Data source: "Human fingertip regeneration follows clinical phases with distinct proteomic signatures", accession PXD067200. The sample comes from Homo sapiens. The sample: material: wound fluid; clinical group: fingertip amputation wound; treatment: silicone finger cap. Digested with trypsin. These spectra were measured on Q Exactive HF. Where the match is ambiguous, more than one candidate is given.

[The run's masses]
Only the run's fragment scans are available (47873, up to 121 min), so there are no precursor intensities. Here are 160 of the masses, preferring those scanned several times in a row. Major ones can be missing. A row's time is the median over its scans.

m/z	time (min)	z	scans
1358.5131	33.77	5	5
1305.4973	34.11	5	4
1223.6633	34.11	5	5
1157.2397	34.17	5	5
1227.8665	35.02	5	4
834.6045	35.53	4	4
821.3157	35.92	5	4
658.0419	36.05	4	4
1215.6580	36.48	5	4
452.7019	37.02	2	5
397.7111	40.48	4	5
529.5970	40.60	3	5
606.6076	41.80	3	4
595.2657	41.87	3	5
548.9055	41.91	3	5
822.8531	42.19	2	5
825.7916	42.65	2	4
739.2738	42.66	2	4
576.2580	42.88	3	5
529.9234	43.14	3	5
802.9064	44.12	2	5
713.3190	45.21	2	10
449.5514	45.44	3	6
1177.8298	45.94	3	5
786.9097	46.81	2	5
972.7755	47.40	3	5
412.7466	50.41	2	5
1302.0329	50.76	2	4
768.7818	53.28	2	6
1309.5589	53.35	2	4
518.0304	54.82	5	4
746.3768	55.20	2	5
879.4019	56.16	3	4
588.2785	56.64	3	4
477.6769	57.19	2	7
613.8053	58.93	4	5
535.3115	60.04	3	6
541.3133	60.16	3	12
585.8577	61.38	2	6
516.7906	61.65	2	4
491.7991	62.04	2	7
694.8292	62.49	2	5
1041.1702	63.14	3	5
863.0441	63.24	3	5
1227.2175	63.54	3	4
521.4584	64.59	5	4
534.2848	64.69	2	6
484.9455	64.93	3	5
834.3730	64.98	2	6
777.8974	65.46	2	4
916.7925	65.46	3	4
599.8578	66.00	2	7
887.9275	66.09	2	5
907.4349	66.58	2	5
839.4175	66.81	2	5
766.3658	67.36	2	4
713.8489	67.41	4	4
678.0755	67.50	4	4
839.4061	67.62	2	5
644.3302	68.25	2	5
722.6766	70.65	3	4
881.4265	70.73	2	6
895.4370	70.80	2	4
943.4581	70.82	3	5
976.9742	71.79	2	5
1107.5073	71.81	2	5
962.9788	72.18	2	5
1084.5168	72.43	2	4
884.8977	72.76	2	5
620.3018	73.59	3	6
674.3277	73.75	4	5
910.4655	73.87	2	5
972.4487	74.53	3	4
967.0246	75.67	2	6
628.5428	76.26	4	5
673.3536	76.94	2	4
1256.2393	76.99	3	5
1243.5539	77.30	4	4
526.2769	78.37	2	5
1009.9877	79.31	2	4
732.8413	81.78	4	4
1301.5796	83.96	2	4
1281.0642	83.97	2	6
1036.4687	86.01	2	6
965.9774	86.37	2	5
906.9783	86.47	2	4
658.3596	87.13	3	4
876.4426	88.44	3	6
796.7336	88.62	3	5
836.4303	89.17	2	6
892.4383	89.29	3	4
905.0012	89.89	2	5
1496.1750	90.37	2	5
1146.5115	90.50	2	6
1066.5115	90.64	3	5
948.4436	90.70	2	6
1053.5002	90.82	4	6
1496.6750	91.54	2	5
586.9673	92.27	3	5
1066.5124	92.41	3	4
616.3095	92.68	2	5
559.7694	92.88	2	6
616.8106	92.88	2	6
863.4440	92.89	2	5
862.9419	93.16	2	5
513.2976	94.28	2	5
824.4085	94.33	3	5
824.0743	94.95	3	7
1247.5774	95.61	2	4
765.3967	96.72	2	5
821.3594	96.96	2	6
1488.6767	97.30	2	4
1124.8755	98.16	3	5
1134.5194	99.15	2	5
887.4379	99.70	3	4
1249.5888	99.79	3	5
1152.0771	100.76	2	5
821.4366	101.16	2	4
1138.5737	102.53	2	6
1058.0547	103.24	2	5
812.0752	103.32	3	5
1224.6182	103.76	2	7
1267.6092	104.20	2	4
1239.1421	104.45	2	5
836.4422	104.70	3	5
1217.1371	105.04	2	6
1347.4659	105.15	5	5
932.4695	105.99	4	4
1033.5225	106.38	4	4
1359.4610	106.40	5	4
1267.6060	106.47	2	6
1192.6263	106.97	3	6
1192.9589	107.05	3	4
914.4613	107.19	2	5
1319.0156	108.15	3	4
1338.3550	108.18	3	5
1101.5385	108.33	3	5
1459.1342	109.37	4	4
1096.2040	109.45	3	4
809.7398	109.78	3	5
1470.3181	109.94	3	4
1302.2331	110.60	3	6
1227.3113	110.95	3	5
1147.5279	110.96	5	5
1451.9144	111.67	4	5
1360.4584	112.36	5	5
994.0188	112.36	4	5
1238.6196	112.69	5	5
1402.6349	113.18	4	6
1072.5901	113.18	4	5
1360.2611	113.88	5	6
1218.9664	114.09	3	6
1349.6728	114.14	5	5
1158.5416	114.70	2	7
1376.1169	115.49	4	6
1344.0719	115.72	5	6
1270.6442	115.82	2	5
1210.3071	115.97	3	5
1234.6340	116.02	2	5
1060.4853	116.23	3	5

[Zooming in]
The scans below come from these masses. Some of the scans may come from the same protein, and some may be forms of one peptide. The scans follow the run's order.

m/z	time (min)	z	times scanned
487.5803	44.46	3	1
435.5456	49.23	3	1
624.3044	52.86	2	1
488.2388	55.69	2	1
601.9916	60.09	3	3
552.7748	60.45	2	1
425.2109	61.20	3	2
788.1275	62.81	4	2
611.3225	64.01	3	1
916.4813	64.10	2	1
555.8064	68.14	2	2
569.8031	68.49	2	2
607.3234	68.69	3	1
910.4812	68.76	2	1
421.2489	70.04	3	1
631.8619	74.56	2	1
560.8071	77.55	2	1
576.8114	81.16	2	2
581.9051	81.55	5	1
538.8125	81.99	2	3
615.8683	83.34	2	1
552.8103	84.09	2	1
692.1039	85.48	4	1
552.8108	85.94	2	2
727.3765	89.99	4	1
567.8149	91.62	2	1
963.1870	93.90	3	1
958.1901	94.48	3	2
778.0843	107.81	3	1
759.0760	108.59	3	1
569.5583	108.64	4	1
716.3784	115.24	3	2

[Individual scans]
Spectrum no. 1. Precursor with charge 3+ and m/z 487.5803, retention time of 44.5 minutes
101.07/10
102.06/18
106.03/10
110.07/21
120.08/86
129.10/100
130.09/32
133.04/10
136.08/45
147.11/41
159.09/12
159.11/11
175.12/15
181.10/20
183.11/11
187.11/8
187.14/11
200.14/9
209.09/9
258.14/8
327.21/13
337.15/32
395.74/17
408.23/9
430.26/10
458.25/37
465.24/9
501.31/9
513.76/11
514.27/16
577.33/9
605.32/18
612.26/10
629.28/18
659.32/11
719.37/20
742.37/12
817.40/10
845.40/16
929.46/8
Fragment assignments: 101.07 = Q immonium; 110.07 = H immonium; 120.08 = F immonium; 129.10 = y1-H2O; 130.09 = y1-NH3; 133.04 = C(cam) immonium; 147.11 = y1; 327.21 = b3; 430.26 = a4; 458.25 = b4; 577.33 = a5; 605.32 = b5; 612.26 = y4-NH3; 629.28 = y4; 719.37 = b6; 742.37 = y5
Best hit: RLGMFNIQH[+57.0215]C[+57.0215]K [75%]; else another sequence or form [25%]

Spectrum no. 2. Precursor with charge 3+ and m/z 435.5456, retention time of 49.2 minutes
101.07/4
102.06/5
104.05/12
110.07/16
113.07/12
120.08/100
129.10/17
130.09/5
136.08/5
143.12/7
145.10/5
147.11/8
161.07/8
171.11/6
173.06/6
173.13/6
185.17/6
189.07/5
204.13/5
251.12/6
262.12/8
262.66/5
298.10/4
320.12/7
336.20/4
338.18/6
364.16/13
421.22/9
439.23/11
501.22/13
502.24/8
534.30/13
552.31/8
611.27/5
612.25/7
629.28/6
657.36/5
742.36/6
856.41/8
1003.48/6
Fragment assignments: 101.07 = Q immonium; 104.05 = M immonium; 110.07 = H immonium; 120.08 = F immonium; 129.10 = y1-H2O; 130.09 = y1-NH3; 143.12 = a2; 147.11 = y1; 161.07 = GM-CO internal; 171.11 = b2; 189.07 = GM internal; 262.12 = FN internal; 501.22 = y3; 502.24 = y7++; 611.27 = y4-H2O; 612.25 = y4-NH3; 629.28 = y4; 742.36 = y5; 856.41 = y6; 1003.48 = y7
Best hit: LGMFNIQH[+57.0215]C[+57.0215]K [70%]; else another sequence or form [30%]

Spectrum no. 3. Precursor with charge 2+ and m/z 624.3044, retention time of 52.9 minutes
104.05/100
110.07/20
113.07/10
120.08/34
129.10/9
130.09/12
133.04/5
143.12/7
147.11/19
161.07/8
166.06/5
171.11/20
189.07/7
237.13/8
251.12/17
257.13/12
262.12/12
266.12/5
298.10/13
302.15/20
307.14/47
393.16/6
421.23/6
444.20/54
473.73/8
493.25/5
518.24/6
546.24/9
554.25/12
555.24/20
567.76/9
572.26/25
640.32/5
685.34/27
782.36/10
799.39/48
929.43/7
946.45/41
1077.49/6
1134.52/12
Fragment assignments: 104.05 = M immonium; 110.07 = H immonium; 120.08 = F immonium; 129.10 = y1-H2O; 130.09 = y1-NH3; 133.04 = C(cam) immonium; 143.12 = a2; 147.11 = y1; 161.07 = GM-CO internal; 171.11 = b2; 189.07 = GM internal; 262.12 = FN internal; 266.12 = QH internal; 298.10 = HC[+57.0215] internal; 302.15 = b3; 307.14 = y2; 393.16 = MFN internal; 444.20 = y3; 473.73 = y7++; 493.25 = NIQH internal; 546.24 = b5-NH3; 554.25 = y4-H2O; 555.24 = y4-NH3; 567.76 = y9++; 572.26 = y4; 685.34 = y5; 782.36 = y6-NH3; 799.39 = y6; 929.43 = y7-NH3; 946.45 = y7; 1077.49 = y8; 1134.52 = y9
Best hit: LGMFNIQHC[+57.0215]K [99%]

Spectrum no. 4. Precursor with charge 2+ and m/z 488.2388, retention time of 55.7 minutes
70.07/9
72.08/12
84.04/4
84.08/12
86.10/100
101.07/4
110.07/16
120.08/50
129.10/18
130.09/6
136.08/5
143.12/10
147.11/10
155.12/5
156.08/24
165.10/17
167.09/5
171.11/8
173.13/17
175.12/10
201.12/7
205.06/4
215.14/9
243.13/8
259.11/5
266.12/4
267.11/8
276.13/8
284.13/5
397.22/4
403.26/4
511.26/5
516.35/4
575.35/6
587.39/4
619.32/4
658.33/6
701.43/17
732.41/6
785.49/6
Fragment assignments: 84.04 = Q-NH3 immonium; 86.10 = L/I immonium; 101.07 = Q immonium; 110.07 = H immonium; 120.08 = F immonium; 143.12 = a2; 156.08 = y1; 171.11 = b2; 205.06 = GM[+15.9949] internal; 266.12 = y2-H2O; 267.11 = y2-NH3; 284.13 = y2; 397.22 = y3; 511.26 = y4; 658.33 = y5
Best hit: LGM[+15.9949]FNIQH [99%]

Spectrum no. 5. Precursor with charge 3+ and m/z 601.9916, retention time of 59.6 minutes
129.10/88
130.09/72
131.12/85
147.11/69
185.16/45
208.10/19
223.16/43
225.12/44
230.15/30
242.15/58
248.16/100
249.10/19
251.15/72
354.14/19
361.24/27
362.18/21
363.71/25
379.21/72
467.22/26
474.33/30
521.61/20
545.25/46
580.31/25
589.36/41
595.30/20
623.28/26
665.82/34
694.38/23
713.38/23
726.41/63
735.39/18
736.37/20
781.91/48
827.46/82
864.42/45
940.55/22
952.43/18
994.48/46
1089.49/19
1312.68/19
Fragment assignments: 129.10 = y1-H2O; 130.09 = y1-NH3; 147.11 = y1; 223.16 = HL-CO internal; 225.12 = b2-NH3; 230.15 = y2-H2O; 242.15 = b2; 248.16 = y2; 251.15 = HL internal; 354.14 = THD internal; 361.24 = y3; 362.18 = b3-NH3; 363.71 = y6++; 379.21 = b3; 467.22 = LTHD internal; 474.33 = y4; 589.36 = y5; 665.82 = b11++; 713.38 = y12++; 726.41 = y6; 781.91 = y13++; 827.46 = y7; 864.42 = b7; 940.55 = y8; 1312.68 = y11
Best hit: LQHLENELTHDIITK [99%]

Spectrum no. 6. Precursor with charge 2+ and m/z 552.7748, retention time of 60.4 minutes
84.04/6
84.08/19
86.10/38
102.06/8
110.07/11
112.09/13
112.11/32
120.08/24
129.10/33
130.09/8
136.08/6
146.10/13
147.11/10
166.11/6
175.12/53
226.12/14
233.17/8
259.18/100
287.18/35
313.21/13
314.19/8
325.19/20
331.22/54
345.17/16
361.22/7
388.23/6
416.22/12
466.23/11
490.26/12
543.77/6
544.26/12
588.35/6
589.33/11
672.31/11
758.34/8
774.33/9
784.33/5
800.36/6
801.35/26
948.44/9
Fragment assignments: 84.04 = E-H2O immonium; 86.10 = L/I immonium; 102.06 = E immonium; 112.09 = R-NH3 immonium; 120.08 = F immonium; 146.10 = a1; 175.12 = y1; 259.18 = a2; 287.18 = b2; 313.21 = y2-H2O; 314.19 = y2-NH3; 331.22 = y2; 345.17 = y5++; 416.22 = b3; 466.23 = y7++; 543.77 = precursor-H2O++; 544.26 = precursor-NH3++; 672.31 = y5-NH3; 774.33 = b6; 800.36 = y6-H2O; 801.35 = y6-NH3
Best hit: [+26.0157]-FLENEDRR [85%]; else another sequence or form [15%]

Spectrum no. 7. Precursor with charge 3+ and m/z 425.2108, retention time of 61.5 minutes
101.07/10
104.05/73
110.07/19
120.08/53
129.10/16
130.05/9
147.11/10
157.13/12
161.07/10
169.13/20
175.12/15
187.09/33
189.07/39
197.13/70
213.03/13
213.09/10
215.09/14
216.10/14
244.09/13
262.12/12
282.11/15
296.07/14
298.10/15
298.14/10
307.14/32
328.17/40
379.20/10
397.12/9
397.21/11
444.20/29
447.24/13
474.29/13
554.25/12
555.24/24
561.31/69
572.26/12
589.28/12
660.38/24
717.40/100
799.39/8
Against scan 3, this peptide measures about 26.02 Da heavier. The peaks in common include scan 3's y1, y2, y3, y4 and y6. Shifted by that mass: that scan's b2 to 197.13, b3 to 328.17.
Fragment assignments: 101.07 = Q immonium; 104.05 = M immonium; 110.07 = H immonium; 120.08 = F immonium; 129.10 = y1-H2O; 147.11 = y1; 161.07 = GM-CO internal; 169.13 = a2; 189.07 = GM internal; 197.13 = b2; 262.12 = FN internal; 298.10 = HC[+57.0215] internal; 307.14 = y2; 328.17 = b3; 444.20 = y3; 554.25 = y4-H2O; 555.24 = y4-NH3; 572.26 = y4; 589.28 = b5; 799.39 = y6
Best hit: [+26.0157]-LGMFNIQHC[+57.0215]K [90%]

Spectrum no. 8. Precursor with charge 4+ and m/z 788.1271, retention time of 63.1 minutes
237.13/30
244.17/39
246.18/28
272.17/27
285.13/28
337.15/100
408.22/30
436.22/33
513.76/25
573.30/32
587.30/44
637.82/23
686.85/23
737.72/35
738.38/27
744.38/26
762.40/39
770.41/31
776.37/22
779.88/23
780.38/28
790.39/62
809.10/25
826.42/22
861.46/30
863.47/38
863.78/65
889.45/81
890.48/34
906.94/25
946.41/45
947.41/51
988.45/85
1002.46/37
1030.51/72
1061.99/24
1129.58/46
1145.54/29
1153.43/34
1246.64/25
Fragment assignments: 246.18 = y2; 686.85 = b11++; 890.48 = y8; 988.45 = b16++; 1002.46 = y17-NH3++; 1030.51 = b8; 1061.99 = b17++; 1129.58 = b9
Best hit: GKWERPFEVKDTEEEDFHVDQ[+0.9840]VTTVK [65%]; else GKWERPFEVKDTEEEDFHVDQVTTVK with an M+1 precursor [10%]; else another sequence or form [25%]
A deamidated peptide is hard to tell from a heavier isotope of the unmodified one.

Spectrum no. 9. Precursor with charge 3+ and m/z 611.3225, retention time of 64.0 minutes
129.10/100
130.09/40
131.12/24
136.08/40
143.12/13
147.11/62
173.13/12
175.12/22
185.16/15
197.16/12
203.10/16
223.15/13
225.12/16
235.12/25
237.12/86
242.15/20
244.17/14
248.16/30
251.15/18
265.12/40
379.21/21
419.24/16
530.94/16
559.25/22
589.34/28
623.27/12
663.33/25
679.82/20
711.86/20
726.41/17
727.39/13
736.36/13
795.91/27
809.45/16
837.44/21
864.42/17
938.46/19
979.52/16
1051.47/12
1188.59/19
Compared with scan 5, this peptide measures about 27.99 Da heavier. Recurring here: scan 5's b2, b3, b7, y1, y2 and y6. Shifted by that mass, divided by the ion's charge: scan 5's b11++ to 679.82, y12++ to 727.39, y13++ to 795.91.
Fragment assignments: 129.10 = y1-H2O; 130.09 = y1-NH3; 147.11 = y1; 225.12 = b2-NH3; 242.15 = b2; 248.16 = y2; 379.21 = b3; 530.94 = y13+++; 679.82 = b11++; 726.41 = y6; 727.39 = y12++; 736.36 = b12++; 795.91 = y13++; 837.44 = y7-H2O; 864.42 = b7
Best hit: LQHLENELT[+27.9949]HDIITK [90%]

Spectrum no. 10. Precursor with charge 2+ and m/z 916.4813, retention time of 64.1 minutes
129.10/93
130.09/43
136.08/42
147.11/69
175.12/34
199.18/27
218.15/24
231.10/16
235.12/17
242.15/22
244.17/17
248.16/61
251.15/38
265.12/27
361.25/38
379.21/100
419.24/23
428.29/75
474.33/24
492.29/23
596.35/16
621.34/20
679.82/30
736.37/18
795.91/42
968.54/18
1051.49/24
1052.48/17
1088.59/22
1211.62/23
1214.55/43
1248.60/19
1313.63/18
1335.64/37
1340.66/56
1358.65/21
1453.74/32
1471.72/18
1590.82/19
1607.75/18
The same neutral mass as scan 9, in a different charge state and at about the same time. Shared peaks include that scan's b2, b3, b11++, b12++, y1, y2 and y13++.
Fragment assignments: 129.10 = y1-H2O; 130.09 = y1-NH3; 147.11 = y1; 242.15 = b2; 248.16 = y2; 251.15 = HL internal; 361.25 = y3; 379.21 = b3; 474.33 = y4; 492.29 = b4; 621.34 = b5; 679.82 = b11++; 736.37 = b12++; 795.91 = y13++; 968.54 = y8; 1211.62 = y10; 1340.66 = y11; 1358.65 = b11; 1453.74 = y12; 1471.72 = b12; 1590.82 = y13
Best hit: LQHLENELT[+27.9949]HDIITK [85%]; else another sequence or form [15%]

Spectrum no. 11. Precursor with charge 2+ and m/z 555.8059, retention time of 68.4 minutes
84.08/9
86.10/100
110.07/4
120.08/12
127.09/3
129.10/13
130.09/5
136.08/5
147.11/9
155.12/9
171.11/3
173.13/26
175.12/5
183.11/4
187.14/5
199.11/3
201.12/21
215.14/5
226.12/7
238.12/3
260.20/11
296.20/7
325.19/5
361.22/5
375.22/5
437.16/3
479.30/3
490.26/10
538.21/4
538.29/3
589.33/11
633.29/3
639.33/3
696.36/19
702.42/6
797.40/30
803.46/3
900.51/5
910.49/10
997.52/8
Fragment assignments: 84.08 = K-NH3 immonium; 86.10 = L/I immonium; 129.10 = y1-H2O; 130.09 = y1-NH3; 136.08 = Y immonium; 147.11 = y1; 173.13 = a2; 183.11 = b2-H2O; 187.14 = IT-CO internal; 201.12 = b2; 215.14 = IT internal; 260.20 = y2; 296.20 = b3-H2O; 375.22 = y3; 437.16 = GTYD internal; 490.26 = y9-H2O++; 538.29 = y4; 639.33 = y5; 696.36 = y6; 797.40 = y7; 910.49 = y8; 997.52 = y9
Best hit: LSITGTYDLK [99%]

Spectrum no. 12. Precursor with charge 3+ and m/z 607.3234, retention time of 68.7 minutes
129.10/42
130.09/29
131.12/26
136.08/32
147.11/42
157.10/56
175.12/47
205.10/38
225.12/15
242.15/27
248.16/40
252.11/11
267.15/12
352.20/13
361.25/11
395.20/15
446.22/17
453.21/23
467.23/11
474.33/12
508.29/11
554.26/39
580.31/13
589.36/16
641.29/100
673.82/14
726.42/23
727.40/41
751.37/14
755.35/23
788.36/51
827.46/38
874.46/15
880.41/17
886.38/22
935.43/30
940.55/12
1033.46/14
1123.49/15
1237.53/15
Relative to scan 5, the neutral mass is about 16.00 Da heavier. Recurring here: scan 5's y1, y2, y3, y4, y5, y6, y7 and y8. Moved by the same mass, divided by the ion's charge: that scan's b3 to 395.20, b7 to 880.41, b11++ to 673.82.
Fragment assignments: 129.10 = y1-H2O; 130.09 = y1-NH3; 147.11 = y1; 225.12 = b2-NH3; 242.15 = b2; 248.16 = y2; 352.20 = LTH internal; 361.25 = y3; 395.20 = b3; 467.23 = LTHD internal; 474.33 = y4; 508.29 = b4; 589.36 = y5; 673.82 = b11++; 726.42 = y6; 751.37 = b6; 827.46 = y7; 880.41 = b7; 940.55 = y8
Best hit: LQH[+15.9949]LENELTHDIITK [90%]

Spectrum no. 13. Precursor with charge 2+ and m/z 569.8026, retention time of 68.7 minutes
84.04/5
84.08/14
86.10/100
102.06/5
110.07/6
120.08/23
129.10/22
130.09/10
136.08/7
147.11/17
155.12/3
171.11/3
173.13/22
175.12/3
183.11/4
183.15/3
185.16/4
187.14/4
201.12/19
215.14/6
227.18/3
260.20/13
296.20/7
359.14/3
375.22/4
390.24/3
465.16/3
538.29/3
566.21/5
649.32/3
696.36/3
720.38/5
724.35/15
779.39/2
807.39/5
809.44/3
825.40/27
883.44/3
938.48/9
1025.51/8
Relative to scan 11, this peptide measures about 27.99 Da heavier. Shared peaks include that scan's b2, y1, y2, y3 and y4. Moved by the same mass: scan 11's y6 to 724.35, y7 to 825.40, y8 to 938.48, y9 to 1025.51.
Fragment assignments: 84.08 = K-NH3 immonium; 86.10 = L/I immonium; 129.10 = y1-H2O; 130.09 = y1-NH3; 136.08 = Y immonium; 147.11 = y1; 173.13 = a2; 183.11 = b2-H2O; 187.14 = IT-CO internal; 201.12 = b2; 215.14 = IT internal; 260.20 = y2; 296.20 = b3-H2O; 375.22 = y3; 465.16 = GT[+27.9949]YD internal; 538.29 = y4; 649.32 = y5-H2O; 724.35 = y6; 807.39 = y7-H2O; 825.40 = y7; 938.48 = y8; 1025.51 = y9
Best hit: LSITGT[+27.9949]YDLK [85%]; else another sequence or form [15%]

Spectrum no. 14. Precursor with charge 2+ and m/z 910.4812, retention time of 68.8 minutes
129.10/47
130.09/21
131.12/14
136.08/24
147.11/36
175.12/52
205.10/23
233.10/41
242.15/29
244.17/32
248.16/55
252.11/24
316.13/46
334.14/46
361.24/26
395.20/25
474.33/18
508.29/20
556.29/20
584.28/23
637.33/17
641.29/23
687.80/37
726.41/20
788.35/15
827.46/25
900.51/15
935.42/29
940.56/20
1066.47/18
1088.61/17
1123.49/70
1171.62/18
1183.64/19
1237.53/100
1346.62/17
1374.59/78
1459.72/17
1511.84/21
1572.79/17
The same neutral mass as scan 12, in a different charge state and at about the same time. Recurring here: scan 12's b4, y1, y2, y3, y4, y6, y7 and y8.
Fragment assignments: 129.10 = y1-H2O; 130.09 = y1-NH3; 147.11 = y1; 242.15 = b2; 248.16 = y2; 361.24 = y3; 395.20 = b3; 474.33 = y4; 508.29 = b4; 637.33 = b5; 726.41 = y6; 827.46 = y7; 940.56 = y8; 1183.64 = y10; 1346.62 = b11; 1459.72 = b12; 1572.79 = b13
Best hit: LQH[+15.9949]LENELTHDIITK [90%]

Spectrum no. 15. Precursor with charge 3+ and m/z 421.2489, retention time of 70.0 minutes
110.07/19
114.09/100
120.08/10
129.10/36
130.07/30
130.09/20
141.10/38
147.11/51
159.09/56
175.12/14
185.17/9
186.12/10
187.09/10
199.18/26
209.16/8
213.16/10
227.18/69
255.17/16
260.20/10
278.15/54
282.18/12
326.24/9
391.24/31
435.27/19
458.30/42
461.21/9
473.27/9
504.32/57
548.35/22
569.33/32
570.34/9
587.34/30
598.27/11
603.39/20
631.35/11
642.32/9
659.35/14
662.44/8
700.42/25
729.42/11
Fragment assignments: 129.10 = y1-H2O; 130.09 = y1-NH3; 141.10 = b2-H2O++; 147.11 = y1; 159.09 = W immonium; 186.12 = b1; 278.15 = y2; 282.18 = b2-NH3; 326.24 = VLL internal; 391.24 = y3; 473.27 = b4; 504.32 = y4; 603.39 = y5; 631.35 = a5; 642.32 = b5-NH3; 659.35 = b5
Best hit: [+57.0215]-KLSSWVLLMK [65%]; else K[+57.0215]LSSWVLLMK [25%]
The site of the modification is ambiguous.

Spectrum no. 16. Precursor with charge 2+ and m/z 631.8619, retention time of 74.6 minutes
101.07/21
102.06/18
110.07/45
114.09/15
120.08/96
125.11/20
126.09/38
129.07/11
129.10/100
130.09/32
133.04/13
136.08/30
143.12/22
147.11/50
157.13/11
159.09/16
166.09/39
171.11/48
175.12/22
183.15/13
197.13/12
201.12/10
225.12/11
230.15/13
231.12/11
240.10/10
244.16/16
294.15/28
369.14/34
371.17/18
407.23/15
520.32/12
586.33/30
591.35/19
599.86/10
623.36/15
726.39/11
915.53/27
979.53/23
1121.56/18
Fragment assignments: 129.10 = y1-H2O; 130.09 = y1-NH3; 143.12 = a1; 147.11 = y1; 159.09 = W immonium; 171.11 = b1; 230.15 = y2-CH4SO; 294.15 = y2; 407.23 = y3; 520.32 = y4; 599.86 = precursor-CH4SO++; 726.39 = b6-NH3; 915.53 = y8-CH4SO; 979.53 = y8
Best hit: [+42.0106]-KLSSWVLLM[+15.9949]K [85%]; else K[+42.0106]LSSWVLLM[+15.9949]K [5%]
The site of the modification is ambiguous.

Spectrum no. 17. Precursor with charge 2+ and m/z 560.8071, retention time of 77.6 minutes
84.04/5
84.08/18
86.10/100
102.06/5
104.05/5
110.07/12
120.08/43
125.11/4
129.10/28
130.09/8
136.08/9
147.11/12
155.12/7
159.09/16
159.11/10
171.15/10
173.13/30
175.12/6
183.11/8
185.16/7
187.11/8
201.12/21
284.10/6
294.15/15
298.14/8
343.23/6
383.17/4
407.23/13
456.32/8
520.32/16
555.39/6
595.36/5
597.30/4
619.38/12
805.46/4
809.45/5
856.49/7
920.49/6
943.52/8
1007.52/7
Relative to scan 16, the neutral mass is about 142.11 Da lighter. The peaks in common include that scan's y1, y2, y3 and y4.
Fragment assignments: 84.08 = K-NH3 immonium; 86.10 = L/I immonium; 104.05 = M immonium; 129.10 = y1-H2O; 130.09 = y1-NH3; 147.11 = y1; 159.09 = W immonium; 173.13 = a2; 183.11 = b2-H2O; 201.12 = b2; 294.15 = y2; 298.14 = b3-H2O; 343.23 = y3-CH4SO; 407.23 = y3; 456.32 = y4-CH4SO; 520.32 = y4; 555.39 = y5-CH4SO; 619.38 = y5; 805.46 = y6; 809.45 = b7-H2O; 856.49 = y7-CH4SO; 920.49 = y7; 943.52 = y8-CH4SO; 1007.52 = y8
Best hit: LSS[+27.9949]WVLLM[+15.9949]K [90%]

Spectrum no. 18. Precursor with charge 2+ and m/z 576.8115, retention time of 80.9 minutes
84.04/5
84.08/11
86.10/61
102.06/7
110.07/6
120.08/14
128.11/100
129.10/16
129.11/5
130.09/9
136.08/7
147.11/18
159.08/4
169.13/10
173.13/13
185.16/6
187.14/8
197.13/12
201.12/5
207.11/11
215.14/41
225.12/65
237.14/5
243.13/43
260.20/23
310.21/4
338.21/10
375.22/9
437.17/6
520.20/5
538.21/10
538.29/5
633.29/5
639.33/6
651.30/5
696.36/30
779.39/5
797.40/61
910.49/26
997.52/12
Compared with scan 11, this peptide measures about 42.01 Da heavier. Recurring here: that scan's y2, y3, y4, y5, y6, y7, y8 and y9. Shifted by that mass: scan 11's b2 to 243.13.
Fragment assignments: 84.08 = K-NH3 immonium; 86.10 = L/I immonium; 128.11 = a1; 129.10 = y1-H2O; 129.11 = a1 isotope; 130.09 = y1-NH3; 136.08 = Y immonium; 147.11 = y1; 159.08 = TG internal; 173.13 = SI-CO internal; 201.12 = SI internal; 215.14 = a2; 225.12 = b2-H2O; 243.13 = b2; 260.20 = y2; 338.21 = b3-H2O; 375.22 = y3; 437.17 = GTYD internal; 538.29 = y4; 639.33 = y5; 696.36 = y6; 779.39 = y7-H2O; 797.40 = y7; 910.49 = y8; 997.52 = y9
Best hit: [+42.0106]-LSITGTYDLK [85%]; else another sequence or form [15%]

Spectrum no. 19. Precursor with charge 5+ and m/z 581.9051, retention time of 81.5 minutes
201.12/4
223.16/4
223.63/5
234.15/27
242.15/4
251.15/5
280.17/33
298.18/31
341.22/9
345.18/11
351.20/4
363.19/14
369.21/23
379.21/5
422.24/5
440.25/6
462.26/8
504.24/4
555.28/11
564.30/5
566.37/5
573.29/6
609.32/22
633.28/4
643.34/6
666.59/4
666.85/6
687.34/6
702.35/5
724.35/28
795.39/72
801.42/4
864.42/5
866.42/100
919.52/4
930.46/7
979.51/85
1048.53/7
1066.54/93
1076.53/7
Fragment assignments: 223.63 = y3++; 242.15 = b2; 379.21 = b3; 564.30 = y13+++; 864.42 = b7; 979.51 = b16-NH3++
Best hit: LQHLENELTHDIITK[+42.0106]FLENEDRR [25%]; else another sequence or form [75%]

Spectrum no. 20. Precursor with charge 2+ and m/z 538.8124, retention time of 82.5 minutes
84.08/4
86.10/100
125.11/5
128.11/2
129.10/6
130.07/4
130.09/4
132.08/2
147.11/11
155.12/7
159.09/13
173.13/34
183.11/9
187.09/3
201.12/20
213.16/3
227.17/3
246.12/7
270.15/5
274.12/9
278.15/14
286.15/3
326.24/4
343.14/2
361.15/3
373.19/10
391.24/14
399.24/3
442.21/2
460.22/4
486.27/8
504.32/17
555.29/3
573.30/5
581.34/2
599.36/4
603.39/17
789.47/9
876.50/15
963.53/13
Against scan 17, the neutral mass is about 43.99 Da lighter. The peaks in common include scan 17's b2 and y1. Shifted by that mass: that scan's y7 to 876.50, y8 to 963.53.
Fragment assignments: 84.08 = K-NH3 immonium; 86.10 = L/I immonium; 129.10 = y1-H2O; 130.09 = y1-NH3; 147.11 = y1; 159.09 = W immonium; 173.13 = a2; 183.11 = b2-H2O; 201.12 = b2; 213.16 = VL internal; 227.17 = LL internal; 246.12 = SW-CO internal; 270.15 = b3-H2O; 274.12 = SW internal; 278.15 = y2; 286.15 = WV internal; 326.24 = VLL internal; 343.14 = SSW-H2O internal; 361.15 = SSW internal; 373.19 = SWV internal; 391.24 = y3; 399.24 = WVL internal; 460.22 = SSWV internal; 486.27 = SWVL internal; 504.32 = y4; 555.29 = b5-H2O; 573.30 = b5; 603.39 = y5; 789.47 = y6; 876.50 = y7; 963.53 = y8
Best hit: LSSWVLLMK [99%]

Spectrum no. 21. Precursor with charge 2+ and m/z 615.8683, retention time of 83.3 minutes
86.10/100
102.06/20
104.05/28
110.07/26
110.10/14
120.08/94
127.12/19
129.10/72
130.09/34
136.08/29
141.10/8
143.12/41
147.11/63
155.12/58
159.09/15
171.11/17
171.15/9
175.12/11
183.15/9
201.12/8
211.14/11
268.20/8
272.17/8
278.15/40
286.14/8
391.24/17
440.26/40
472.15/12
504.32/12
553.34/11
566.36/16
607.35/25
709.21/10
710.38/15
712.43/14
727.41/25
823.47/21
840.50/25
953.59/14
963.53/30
Against scan 20, this peptide measures about 154.11 Da heavier. Recurring here: that scan's y1, y2, y3, y4 and y8. Shifted by that mass: that scan's b5 to 727.41 (b6 here).
Fragment assignments: 86.10 = L/I immonium; 104.05 = M immonium; 127.12 = a1; 129.10 = y1-H2O; 130.09 = y1-NH3; 147.11 = y1; 155.12 = b1; 159.09 = W immonium; 201.12 = LS internal; 268.20 = b2; 278.15 = y2; 391.24 = y3; 504.32 = y4; 607.35 = precursor-NH3++; 710.38 = b6-NH3; 727.41 = b6; 823.47 = b7-NH3; 840.50 = b7; 953.59 = b8; 963.53 = y8
Best hit: [+26.0157]-KLSSWVLLMK [80%]; else another sequence or form [20%]

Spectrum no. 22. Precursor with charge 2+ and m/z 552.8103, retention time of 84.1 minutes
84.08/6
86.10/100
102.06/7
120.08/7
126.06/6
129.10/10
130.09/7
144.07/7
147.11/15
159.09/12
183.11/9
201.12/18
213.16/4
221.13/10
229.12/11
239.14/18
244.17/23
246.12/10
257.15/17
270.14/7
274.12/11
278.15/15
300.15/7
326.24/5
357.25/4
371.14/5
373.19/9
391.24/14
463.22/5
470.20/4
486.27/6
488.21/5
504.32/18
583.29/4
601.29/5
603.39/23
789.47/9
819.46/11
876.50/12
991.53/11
Against scan 17, this peptide measures about 15.99 Da lighter. The peaks in common include scan 17's y1. Shifted by that mass: scan 17's y2 to 278.15, y3 to 391.24, y4 to 504.32, y5 to 603.39, y6 to 789.47.
Fragment assignments: 84.08 = K-NH3 immonium; 86.10 = L/I immonium; 129.10 = y1-H2O; 130.09 = y1-NH3; 147.11 = y1; 159.09 = W immonium; 201.12 = a2; 213.16 = VL internal; 229.12 = b2; 246.12 = SW-CO internal; 274.12 = SW internal; 278.15 = y2; 326.24 = VLL internal; 373.19 = SWV internal; 391.24 = y3; 486.27 = SWVL internal; 488.21 = S[+27.9949]SWV internal; 504.32 = y4; 583.29 = b5-H2O; 601.29 = b5; 603.39 = y5; 789.47 = y6; 876.50 = y7; 991.53 = y8
Best hit: LS[+27.9949]SWVLLMK [75%]; else LSS[+27.9949]WVLLMK [10%]; else another sequence or form [15%]
The site of the modification is ambiguous.

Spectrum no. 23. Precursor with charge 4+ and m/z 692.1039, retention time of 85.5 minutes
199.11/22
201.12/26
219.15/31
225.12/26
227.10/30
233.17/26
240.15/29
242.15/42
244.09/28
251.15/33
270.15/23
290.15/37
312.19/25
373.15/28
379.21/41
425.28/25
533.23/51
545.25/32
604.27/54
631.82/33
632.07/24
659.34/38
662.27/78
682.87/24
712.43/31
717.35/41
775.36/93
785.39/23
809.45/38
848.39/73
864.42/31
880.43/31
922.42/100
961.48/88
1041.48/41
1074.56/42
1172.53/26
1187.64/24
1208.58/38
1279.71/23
Fragment assignments: 225.12 = b2-NH3; 242.15 = b2; 290.15 = y2; 379.21 = b3; 533.23 = y4; 662.27 = y5; 717.35 = b6-H2O; 775.36 = y6; 864.42 = b7; 922.42 = y7
Best hit: LQHLENELTHDIITK[+58.0055]FLENEDR [35%]; else another sequence or form [65%]

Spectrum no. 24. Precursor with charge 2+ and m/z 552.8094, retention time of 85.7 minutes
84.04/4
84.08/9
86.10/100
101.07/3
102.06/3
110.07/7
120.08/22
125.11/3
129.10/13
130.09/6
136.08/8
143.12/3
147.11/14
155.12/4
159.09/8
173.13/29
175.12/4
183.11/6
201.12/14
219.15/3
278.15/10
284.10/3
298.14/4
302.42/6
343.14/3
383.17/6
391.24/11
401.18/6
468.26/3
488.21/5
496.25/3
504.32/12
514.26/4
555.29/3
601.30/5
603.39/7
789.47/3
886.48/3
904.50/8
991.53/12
Relative to scan 17, the neutral mass is about 16.00 Da lighter. Recurring here: that scan's b2 and y1. Moved by the same mass: that scan's y2 to 278.15, y3 to 391.24, y4 to 504.32, y5 to 603.39, y6 to 789.47.
Fragment assignments: 84.08 = K-NH3 immonium; 86.10 = L/I immonium; 129.10 = y1-H2O; 130.09 = y1-NH3; 147.11 = y1; 159.09 = W immonium; 173.13 = a2; 183.11 = b2-H2O; 201.12 = b2; 278.15 = y2; 298.14 = b3-H2O; 383.17 = S[+27.9949]WV-H2O internal; 391.24 = y3; 401.18 = S[+27.9949]WV internal; 488.21 = SS[+27.9949]WV internal; 504.32 = y4; 514.26 = S[+27.9949]WVL internal; 601.30 = b5; 603.39 = y5; 789.47 = y6; 886.48 = y7-H2O; 904.50 = y7; 991.53 = y8
Best hit: LSS[+27.9949]WVLLMK [90%]

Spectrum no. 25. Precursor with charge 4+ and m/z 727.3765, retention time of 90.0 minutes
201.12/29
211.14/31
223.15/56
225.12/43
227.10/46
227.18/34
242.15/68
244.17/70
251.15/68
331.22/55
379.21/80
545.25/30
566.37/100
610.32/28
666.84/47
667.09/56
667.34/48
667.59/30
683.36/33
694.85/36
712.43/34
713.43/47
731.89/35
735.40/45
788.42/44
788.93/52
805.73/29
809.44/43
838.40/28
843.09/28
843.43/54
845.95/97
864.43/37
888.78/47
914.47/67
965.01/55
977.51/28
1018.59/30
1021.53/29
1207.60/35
Fragment assignments: none made
Best hit: unassigned

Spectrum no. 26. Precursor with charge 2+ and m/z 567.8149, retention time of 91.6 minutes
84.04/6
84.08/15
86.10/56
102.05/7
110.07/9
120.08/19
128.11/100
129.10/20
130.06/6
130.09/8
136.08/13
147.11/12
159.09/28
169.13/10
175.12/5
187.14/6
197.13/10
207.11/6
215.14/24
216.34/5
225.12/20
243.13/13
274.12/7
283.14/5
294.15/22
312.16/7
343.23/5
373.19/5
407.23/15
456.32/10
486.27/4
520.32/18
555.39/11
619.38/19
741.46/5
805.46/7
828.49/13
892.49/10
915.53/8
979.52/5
Relative to scan 16, the neutral mass is about 128.09 Da lighter. Recurring here: that scan's y1, y2, y3, y4 and y8.
Fragment assignments: 84.08 = K-NH3 immonium; 86.10 = L/I immonium; 128.11 = a1; 129.10 = y1-H2O; 130.09 = y1-NH3; 147.11 = y1; 159.09 = W immonium; 215.14 = a2; 225.12 = b2-H2O; 243.13 = b2; 274.12 = SW internal; 294.15 = y2; 312.16 = b3-H2O; 343.23 = y3-CH4SO; 373.19 = SWV internal; 407.23 = y3; 456.32 = y4-CH4SO; 486.27 = SWVL internal; 520.32 = y4; 555.39 = y5-CH4SO; 619.38 = y5; 741.46 = y6-CH4SO; 805.46 = y6; 828.49 = y7-CH4SO; 892.49 = y7; 915.53 = y8-CH4SO; 979.52 = y8
Best hit: [+42.0106]-LSSWVLLM[+15.9949]K [90%]

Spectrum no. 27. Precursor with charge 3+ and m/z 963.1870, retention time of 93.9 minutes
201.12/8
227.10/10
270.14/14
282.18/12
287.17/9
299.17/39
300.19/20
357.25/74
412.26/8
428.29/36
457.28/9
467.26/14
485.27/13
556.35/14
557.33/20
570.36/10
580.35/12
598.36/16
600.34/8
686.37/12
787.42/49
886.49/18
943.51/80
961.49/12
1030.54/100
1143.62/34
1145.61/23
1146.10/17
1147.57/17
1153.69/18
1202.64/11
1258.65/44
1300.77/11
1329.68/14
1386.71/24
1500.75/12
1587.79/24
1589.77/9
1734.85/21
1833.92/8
Fragment assignments: 201.12 = LS internal; 282.18 = b3-H2O; 287.17 = TK[+57.0215] internal; 299.17 = LGQ internal; 300.19 = b3; 357.25 = y3; 412.26 = LGQL internal; 428.29 = y4; 467.26 = b5-H2O; 485.27 = b5; 557.33 = y5; 570.36 = a6; 580.35 = b6-H2O; 598.36 = b6; 686.37 = y6; 787.42 = y7; 886.49 = y8; 943.51 = y9; 1030.54 = y10; 1143.62 = y11; 1145.61 = y22++; 1153.69 = b11; 1258.65 = y12; 1300.77 = b12; 1329.68 = y13; 1386.71 = y14; 1500.75 = y15; 1587.79 = y16; 1734.85 = y17; 1833.92 = y18
Best hit: SVLGQLGITK[+57.0215]VFSNGADLSGVTEEAPLK [70%]; else another sequence or form [30%]

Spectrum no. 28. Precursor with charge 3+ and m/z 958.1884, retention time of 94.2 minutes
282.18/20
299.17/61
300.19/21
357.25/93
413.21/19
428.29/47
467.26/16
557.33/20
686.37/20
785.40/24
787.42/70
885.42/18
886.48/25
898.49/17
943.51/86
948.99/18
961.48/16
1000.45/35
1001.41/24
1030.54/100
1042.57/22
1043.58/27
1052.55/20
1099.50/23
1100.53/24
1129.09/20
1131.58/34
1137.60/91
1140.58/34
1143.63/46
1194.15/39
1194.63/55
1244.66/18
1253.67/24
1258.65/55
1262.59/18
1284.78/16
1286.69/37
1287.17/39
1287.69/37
Fragment assignments: 282.18 = b3-H2O; 299.17 = LGQ internal; 300.19 = b3; 357.25 = y3; 428.29 = y4; 467.26 = b5-H2O; 557.33 = y5; 686.37 = y6; 785.40 = y16-H2O++; 787.42 = y7; 886.48 = y8; 943.51 = y9; 1030.54 = y10; 1043.58 = b21++; 1129.09 = y22-H2O++; 1143.63 = y11; 1194.63 = y23++; 1258.65 = y12; 1287.17 = y25++
Best hit: SVLGQLGITK[+42.0106]VFSNGADLSGVTEEAPLK [30%]; else another sequence or form [70%]

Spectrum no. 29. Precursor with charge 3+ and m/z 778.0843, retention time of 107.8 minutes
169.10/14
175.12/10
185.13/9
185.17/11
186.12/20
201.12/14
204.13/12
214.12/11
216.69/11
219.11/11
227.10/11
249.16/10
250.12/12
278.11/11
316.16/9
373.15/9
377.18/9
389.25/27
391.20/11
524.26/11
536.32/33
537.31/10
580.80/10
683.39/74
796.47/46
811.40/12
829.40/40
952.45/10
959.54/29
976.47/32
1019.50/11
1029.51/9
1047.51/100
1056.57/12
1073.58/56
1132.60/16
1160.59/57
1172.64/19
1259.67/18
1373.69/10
Fragment assignments: 185.13 = AL internal; 186.12 = y2-H2O; 201.12 = TV internal; 204.13 = y2; 214.12 = VN internal; 219.11 = FA internal; 250.12 = NY-CO internal; 278.11 = NY internal; 377.18 = VNY internal; 389.25 = y3; 391.20 = NYI internal; 524.26 = b9++; 536.32 = y4; 580.80 = b10++; 683.39 = y5; 796.47 = y6; 829.40 = b7; 959.54 = y7; 976.47 = b8; 1029.51 = b9-H2O; 1047.51 = b9; 1073.58 = y8; 1132.60 = a10; 1160.59 = b10; 1172.64 = y9; 1259.67 = b11
Best hit: ELDRDTVFALVNYIFFK[+57.0215]GK [65%]; else ELDRDTVFALVNYIFFKGK[+57.0215] [10%]; else another sequence or form [25%]
The site of the modification is ambiguous.

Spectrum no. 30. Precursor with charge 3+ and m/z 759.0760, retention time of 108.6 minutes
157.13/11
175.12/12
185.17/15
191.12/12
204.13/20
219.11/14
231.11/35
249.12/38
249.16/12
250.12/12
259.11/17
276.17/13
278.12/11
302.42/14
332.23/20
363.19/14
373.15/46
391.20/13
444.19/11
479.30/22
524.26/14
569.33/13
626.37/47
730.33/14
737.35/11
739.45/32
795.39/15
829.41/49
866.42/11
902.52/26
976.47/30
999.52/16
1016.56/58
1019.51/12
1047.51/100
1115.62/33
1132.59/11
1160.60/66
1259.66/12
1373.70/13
Fragment assignments: 191.12 = FA-CO internal; 204.13 = y2; 219.11 = FA internal; 249.12 = b4-NH3++; 276.17 = FK internal; 278.12 = NY internal; 332.23 = y3; 391.20 = NYI internal; 479.30 = y4; 524.26 = b9++; 626.37 = y5; 730.33 = b6; 739.45 = y6; 829.41 = b7; 902.52 = y7; 976.47 = b8; 999.52 = y8-NH3; 1016.56 = y8; 1019.51 = a9; 1047.51 = b9; 1115.62 = y9; 1132.59 = a10; 1160.60 = b10; 1259.66 = b11; 1373.70 = b12
Best hit: ELDRDTVFALVNYIFFKGK [99%]

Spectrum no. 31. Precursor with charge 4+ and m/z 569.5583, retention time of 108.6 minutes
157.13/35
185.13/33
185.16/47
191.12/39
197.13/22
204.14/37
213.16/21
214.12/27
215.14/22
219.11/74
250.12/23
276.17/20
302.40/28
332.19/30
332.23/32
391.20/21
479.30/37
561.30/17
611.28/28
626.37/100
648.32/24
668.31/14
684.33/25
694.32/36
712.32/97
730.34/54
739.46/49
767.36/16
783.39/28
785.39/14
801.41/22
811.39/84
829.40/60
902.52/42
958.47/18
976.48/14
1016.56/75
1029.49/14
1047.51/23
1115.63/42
Same neutral mass as scan 30, in a different charge state and at about the same time. Recurring here: that scan's y2, y3, y4, y5, y6, y7, y8 and y9.
Fragment assignments: 157.13 = AL-CO internal; 185.13 = AL internal; 185.16 = LV-CO internal; 191.12 = FA-CO internal; 204.14 = y2; 213.16 = LV internal; 214.12 = VN internal; 215.14 = a2; 219.11 = FA internal; 276.17 = FK internal; 332.23 = y3; 391.20 = NYI internal; 479.30 = y4; 611.28 = b5-H2O; 626.37 = y5; 712.32 = b6-H2O; 730.34 = b6; 739.46 = y6; 801.41 = a7; 811.39 = b7-H2O; 829.40 = b7; 902.52 = y7; 958.47 = b8-H2O; 976.48 = b8; 1016.56 = y8; 1029.49 = b9-H2O; 1047.51 = b9; 1115.63 = y9
Best hit: ELDRDTVFALVNYIFFKGK [99%]

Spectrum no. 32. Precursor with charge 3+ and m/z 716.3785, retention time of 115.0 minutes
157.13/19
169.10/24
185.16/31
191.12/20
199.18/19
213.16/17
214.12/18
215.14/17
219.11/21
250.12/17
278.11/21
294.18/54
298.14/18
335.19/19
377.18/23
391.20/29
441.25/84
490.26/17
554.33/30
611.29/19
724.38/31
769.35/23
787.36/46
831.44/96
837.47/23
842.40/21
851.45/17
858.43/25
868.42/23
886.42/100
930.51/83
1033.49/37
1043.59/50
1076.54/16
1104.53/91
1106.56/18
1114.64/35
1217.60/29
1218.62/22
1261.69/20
Fragment assignments: 185.16 = LV-CO internal; 191.12 = FA-CO internal; 213.16 = LV internal; 214.12 = VN internal; 215.14 = a2; 219.11 = FA internal; 250.12 = NY-CO internal; 278.11 = NY internal; 294.18 = y2; 377.18 = VNY internal; 391.20 = NYI internal; 441.25 = y3; 490.26 = LVNY internal; 554.33 = y4; 769.35 = b6-H2O; 787.36 = b6; 831.44 = y6; 858.43 = a7; 868.42 = b7-H2O; 886.42 = b7; 930.51 = y7; 1033.49 = b8; 1043.59 = y8; 1076.54 = a9; 1104.53 = b9; 1114.64 = y9; 1217.60 = b10; 1261.69 = y10
Best hit: ELD[+57.0215]RDTVFALVNYIFFK [20%]; else ELDRD[+57.0215]TVFALVNYIFFK [20%]; else [+57.0215]-ELDRDTVFALVNYIFFK [20%]; else E[+57.0215]LDRDTVFALVNYIFFK [15%]; else another sequence or form [25%]
The site of the modification is ambiguous.

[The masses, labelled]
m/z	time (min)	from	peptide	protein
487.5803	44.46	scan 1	RLGMFNIQH[+57.0215]C[+57.0215]K (uncertain)	SERPINA1, if the peptide is right
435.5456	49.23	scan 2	LGMFNIQH[+57.0215]C[+57.0215]K (uncertain)	SERPINA1, if the peptide is right
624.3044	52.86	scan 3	LGMFNIQHC[+57.0215]K	SERPINA1
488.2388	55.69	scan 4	LGM[+15.9949]FNIQH	SERPINA1
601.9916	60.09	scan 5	LQHLENELTHDIITK	SERPINA1
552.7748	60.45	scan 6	[+26.0157]-FLENEDRR	SERPINA1
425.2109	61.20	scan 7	[+26.0157]-LGMFNIQHC[+57.0215]K	SERPINA1
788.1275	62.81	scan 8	GKWERPFEVKDTEEEDFHVDQ[+0.9840]VTTVK (uncertain)	SERPINA1, if the peptide is right
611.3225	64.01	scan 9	LQHLENELT[+27.9949]HDIITK	SERPINA1
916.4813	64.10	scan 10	LQHLENELT[+27.9949]HDIITK	SERPINA1
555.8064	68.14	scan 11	LSITGTYDLK	SERPINA1
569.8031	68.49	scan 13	LSITGT[+27.9949]YDLK	SERPINA1
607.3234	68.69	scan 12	LQH[+15.9949]LENELTHDIITK	SERPINA1
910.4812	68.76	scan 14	LQH[+15.9949]LENELTHDIITK	SERPINA1
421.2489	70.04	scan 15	[+57.0215]-KLSSWVLLMK (site uncertain)	SERPINA1
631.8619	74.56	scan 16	[+42.0106]-KLSSWVLLM[+15.9949]K (site uncertain)	SERPINA1
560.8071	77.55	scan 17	LSS[+27.9949]WVLLM[+15.9949]K	SERPINA1
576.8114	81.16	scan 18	[+42.0106]-LSITGTYDLK	SERPINA1
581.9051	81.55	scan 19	LQHLENELTHDIITK[+42.0106]FLENEDRR (only a guess)	SERPINA1, if the peptide is right
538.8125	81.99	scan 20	LSSWVLLMK	SERPINA1
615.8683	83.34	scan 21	[+26.0157]-KLSSWVLLMK (uncertain)	SERPINA1, if the peptide is right
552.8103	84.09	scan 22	LS[+27.9949]SWVLLMK (site uncertain)	SERPINA1
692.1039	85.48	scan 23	LQHLENELTHDIITK[+58.0055]FLENEDR (only a guess)	SERPINA1, if the peptide is right
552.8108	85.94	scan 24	LSS[+27.9949]WVLLMK	SERPINA1
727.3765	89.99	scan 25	not assigned	-
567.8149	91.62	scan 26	[+42.0106]-LSSWVLLM[+15.9949]K	SERPINA1
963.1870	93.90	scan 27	SVLGQLGITK[+57.0215]VFSNGADLSGVTEEAPLK (uncertain)	SERPINA1, if the peptide is right
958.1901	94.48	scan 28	SVLGQLGITK[+42.0106]VFSNGADLSGVTEEAPLK (only a guess)	SERPINA1, if the peptide is right
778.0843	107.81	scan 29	ELDRDTVFALVNYIFFK[+57.0215]GK (uncertain)	SERPINA1, if the peptide is right
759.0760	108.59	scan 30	ELDRDTVFALVNYIFFKGK	SERPINA1
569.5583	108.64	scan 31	ELDRDTVFALVNYIFFKGK	SERPINA1
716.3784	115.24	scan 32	ELD[+57.0215]RDTVFALVNYIFFK (only a guess)	SERPINA1, if the peptide is right

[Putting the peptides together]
- Scans 3, 4, 5, 6, 7, 9, 10, 11, 12, 13, 14, 15, 16, 17, 18, 20, 22, 24, 26, 30 and 31: 8 peptides of Alpha-1-antitrypsin (SERPINA1, P01009). These scans cover residues 199-217, 248-267, 284-306 and 315-324 of its 418 residues. Scans 1, 2, 8, 19, 21, 23, 27, 28, 29 and 32 may belong here too.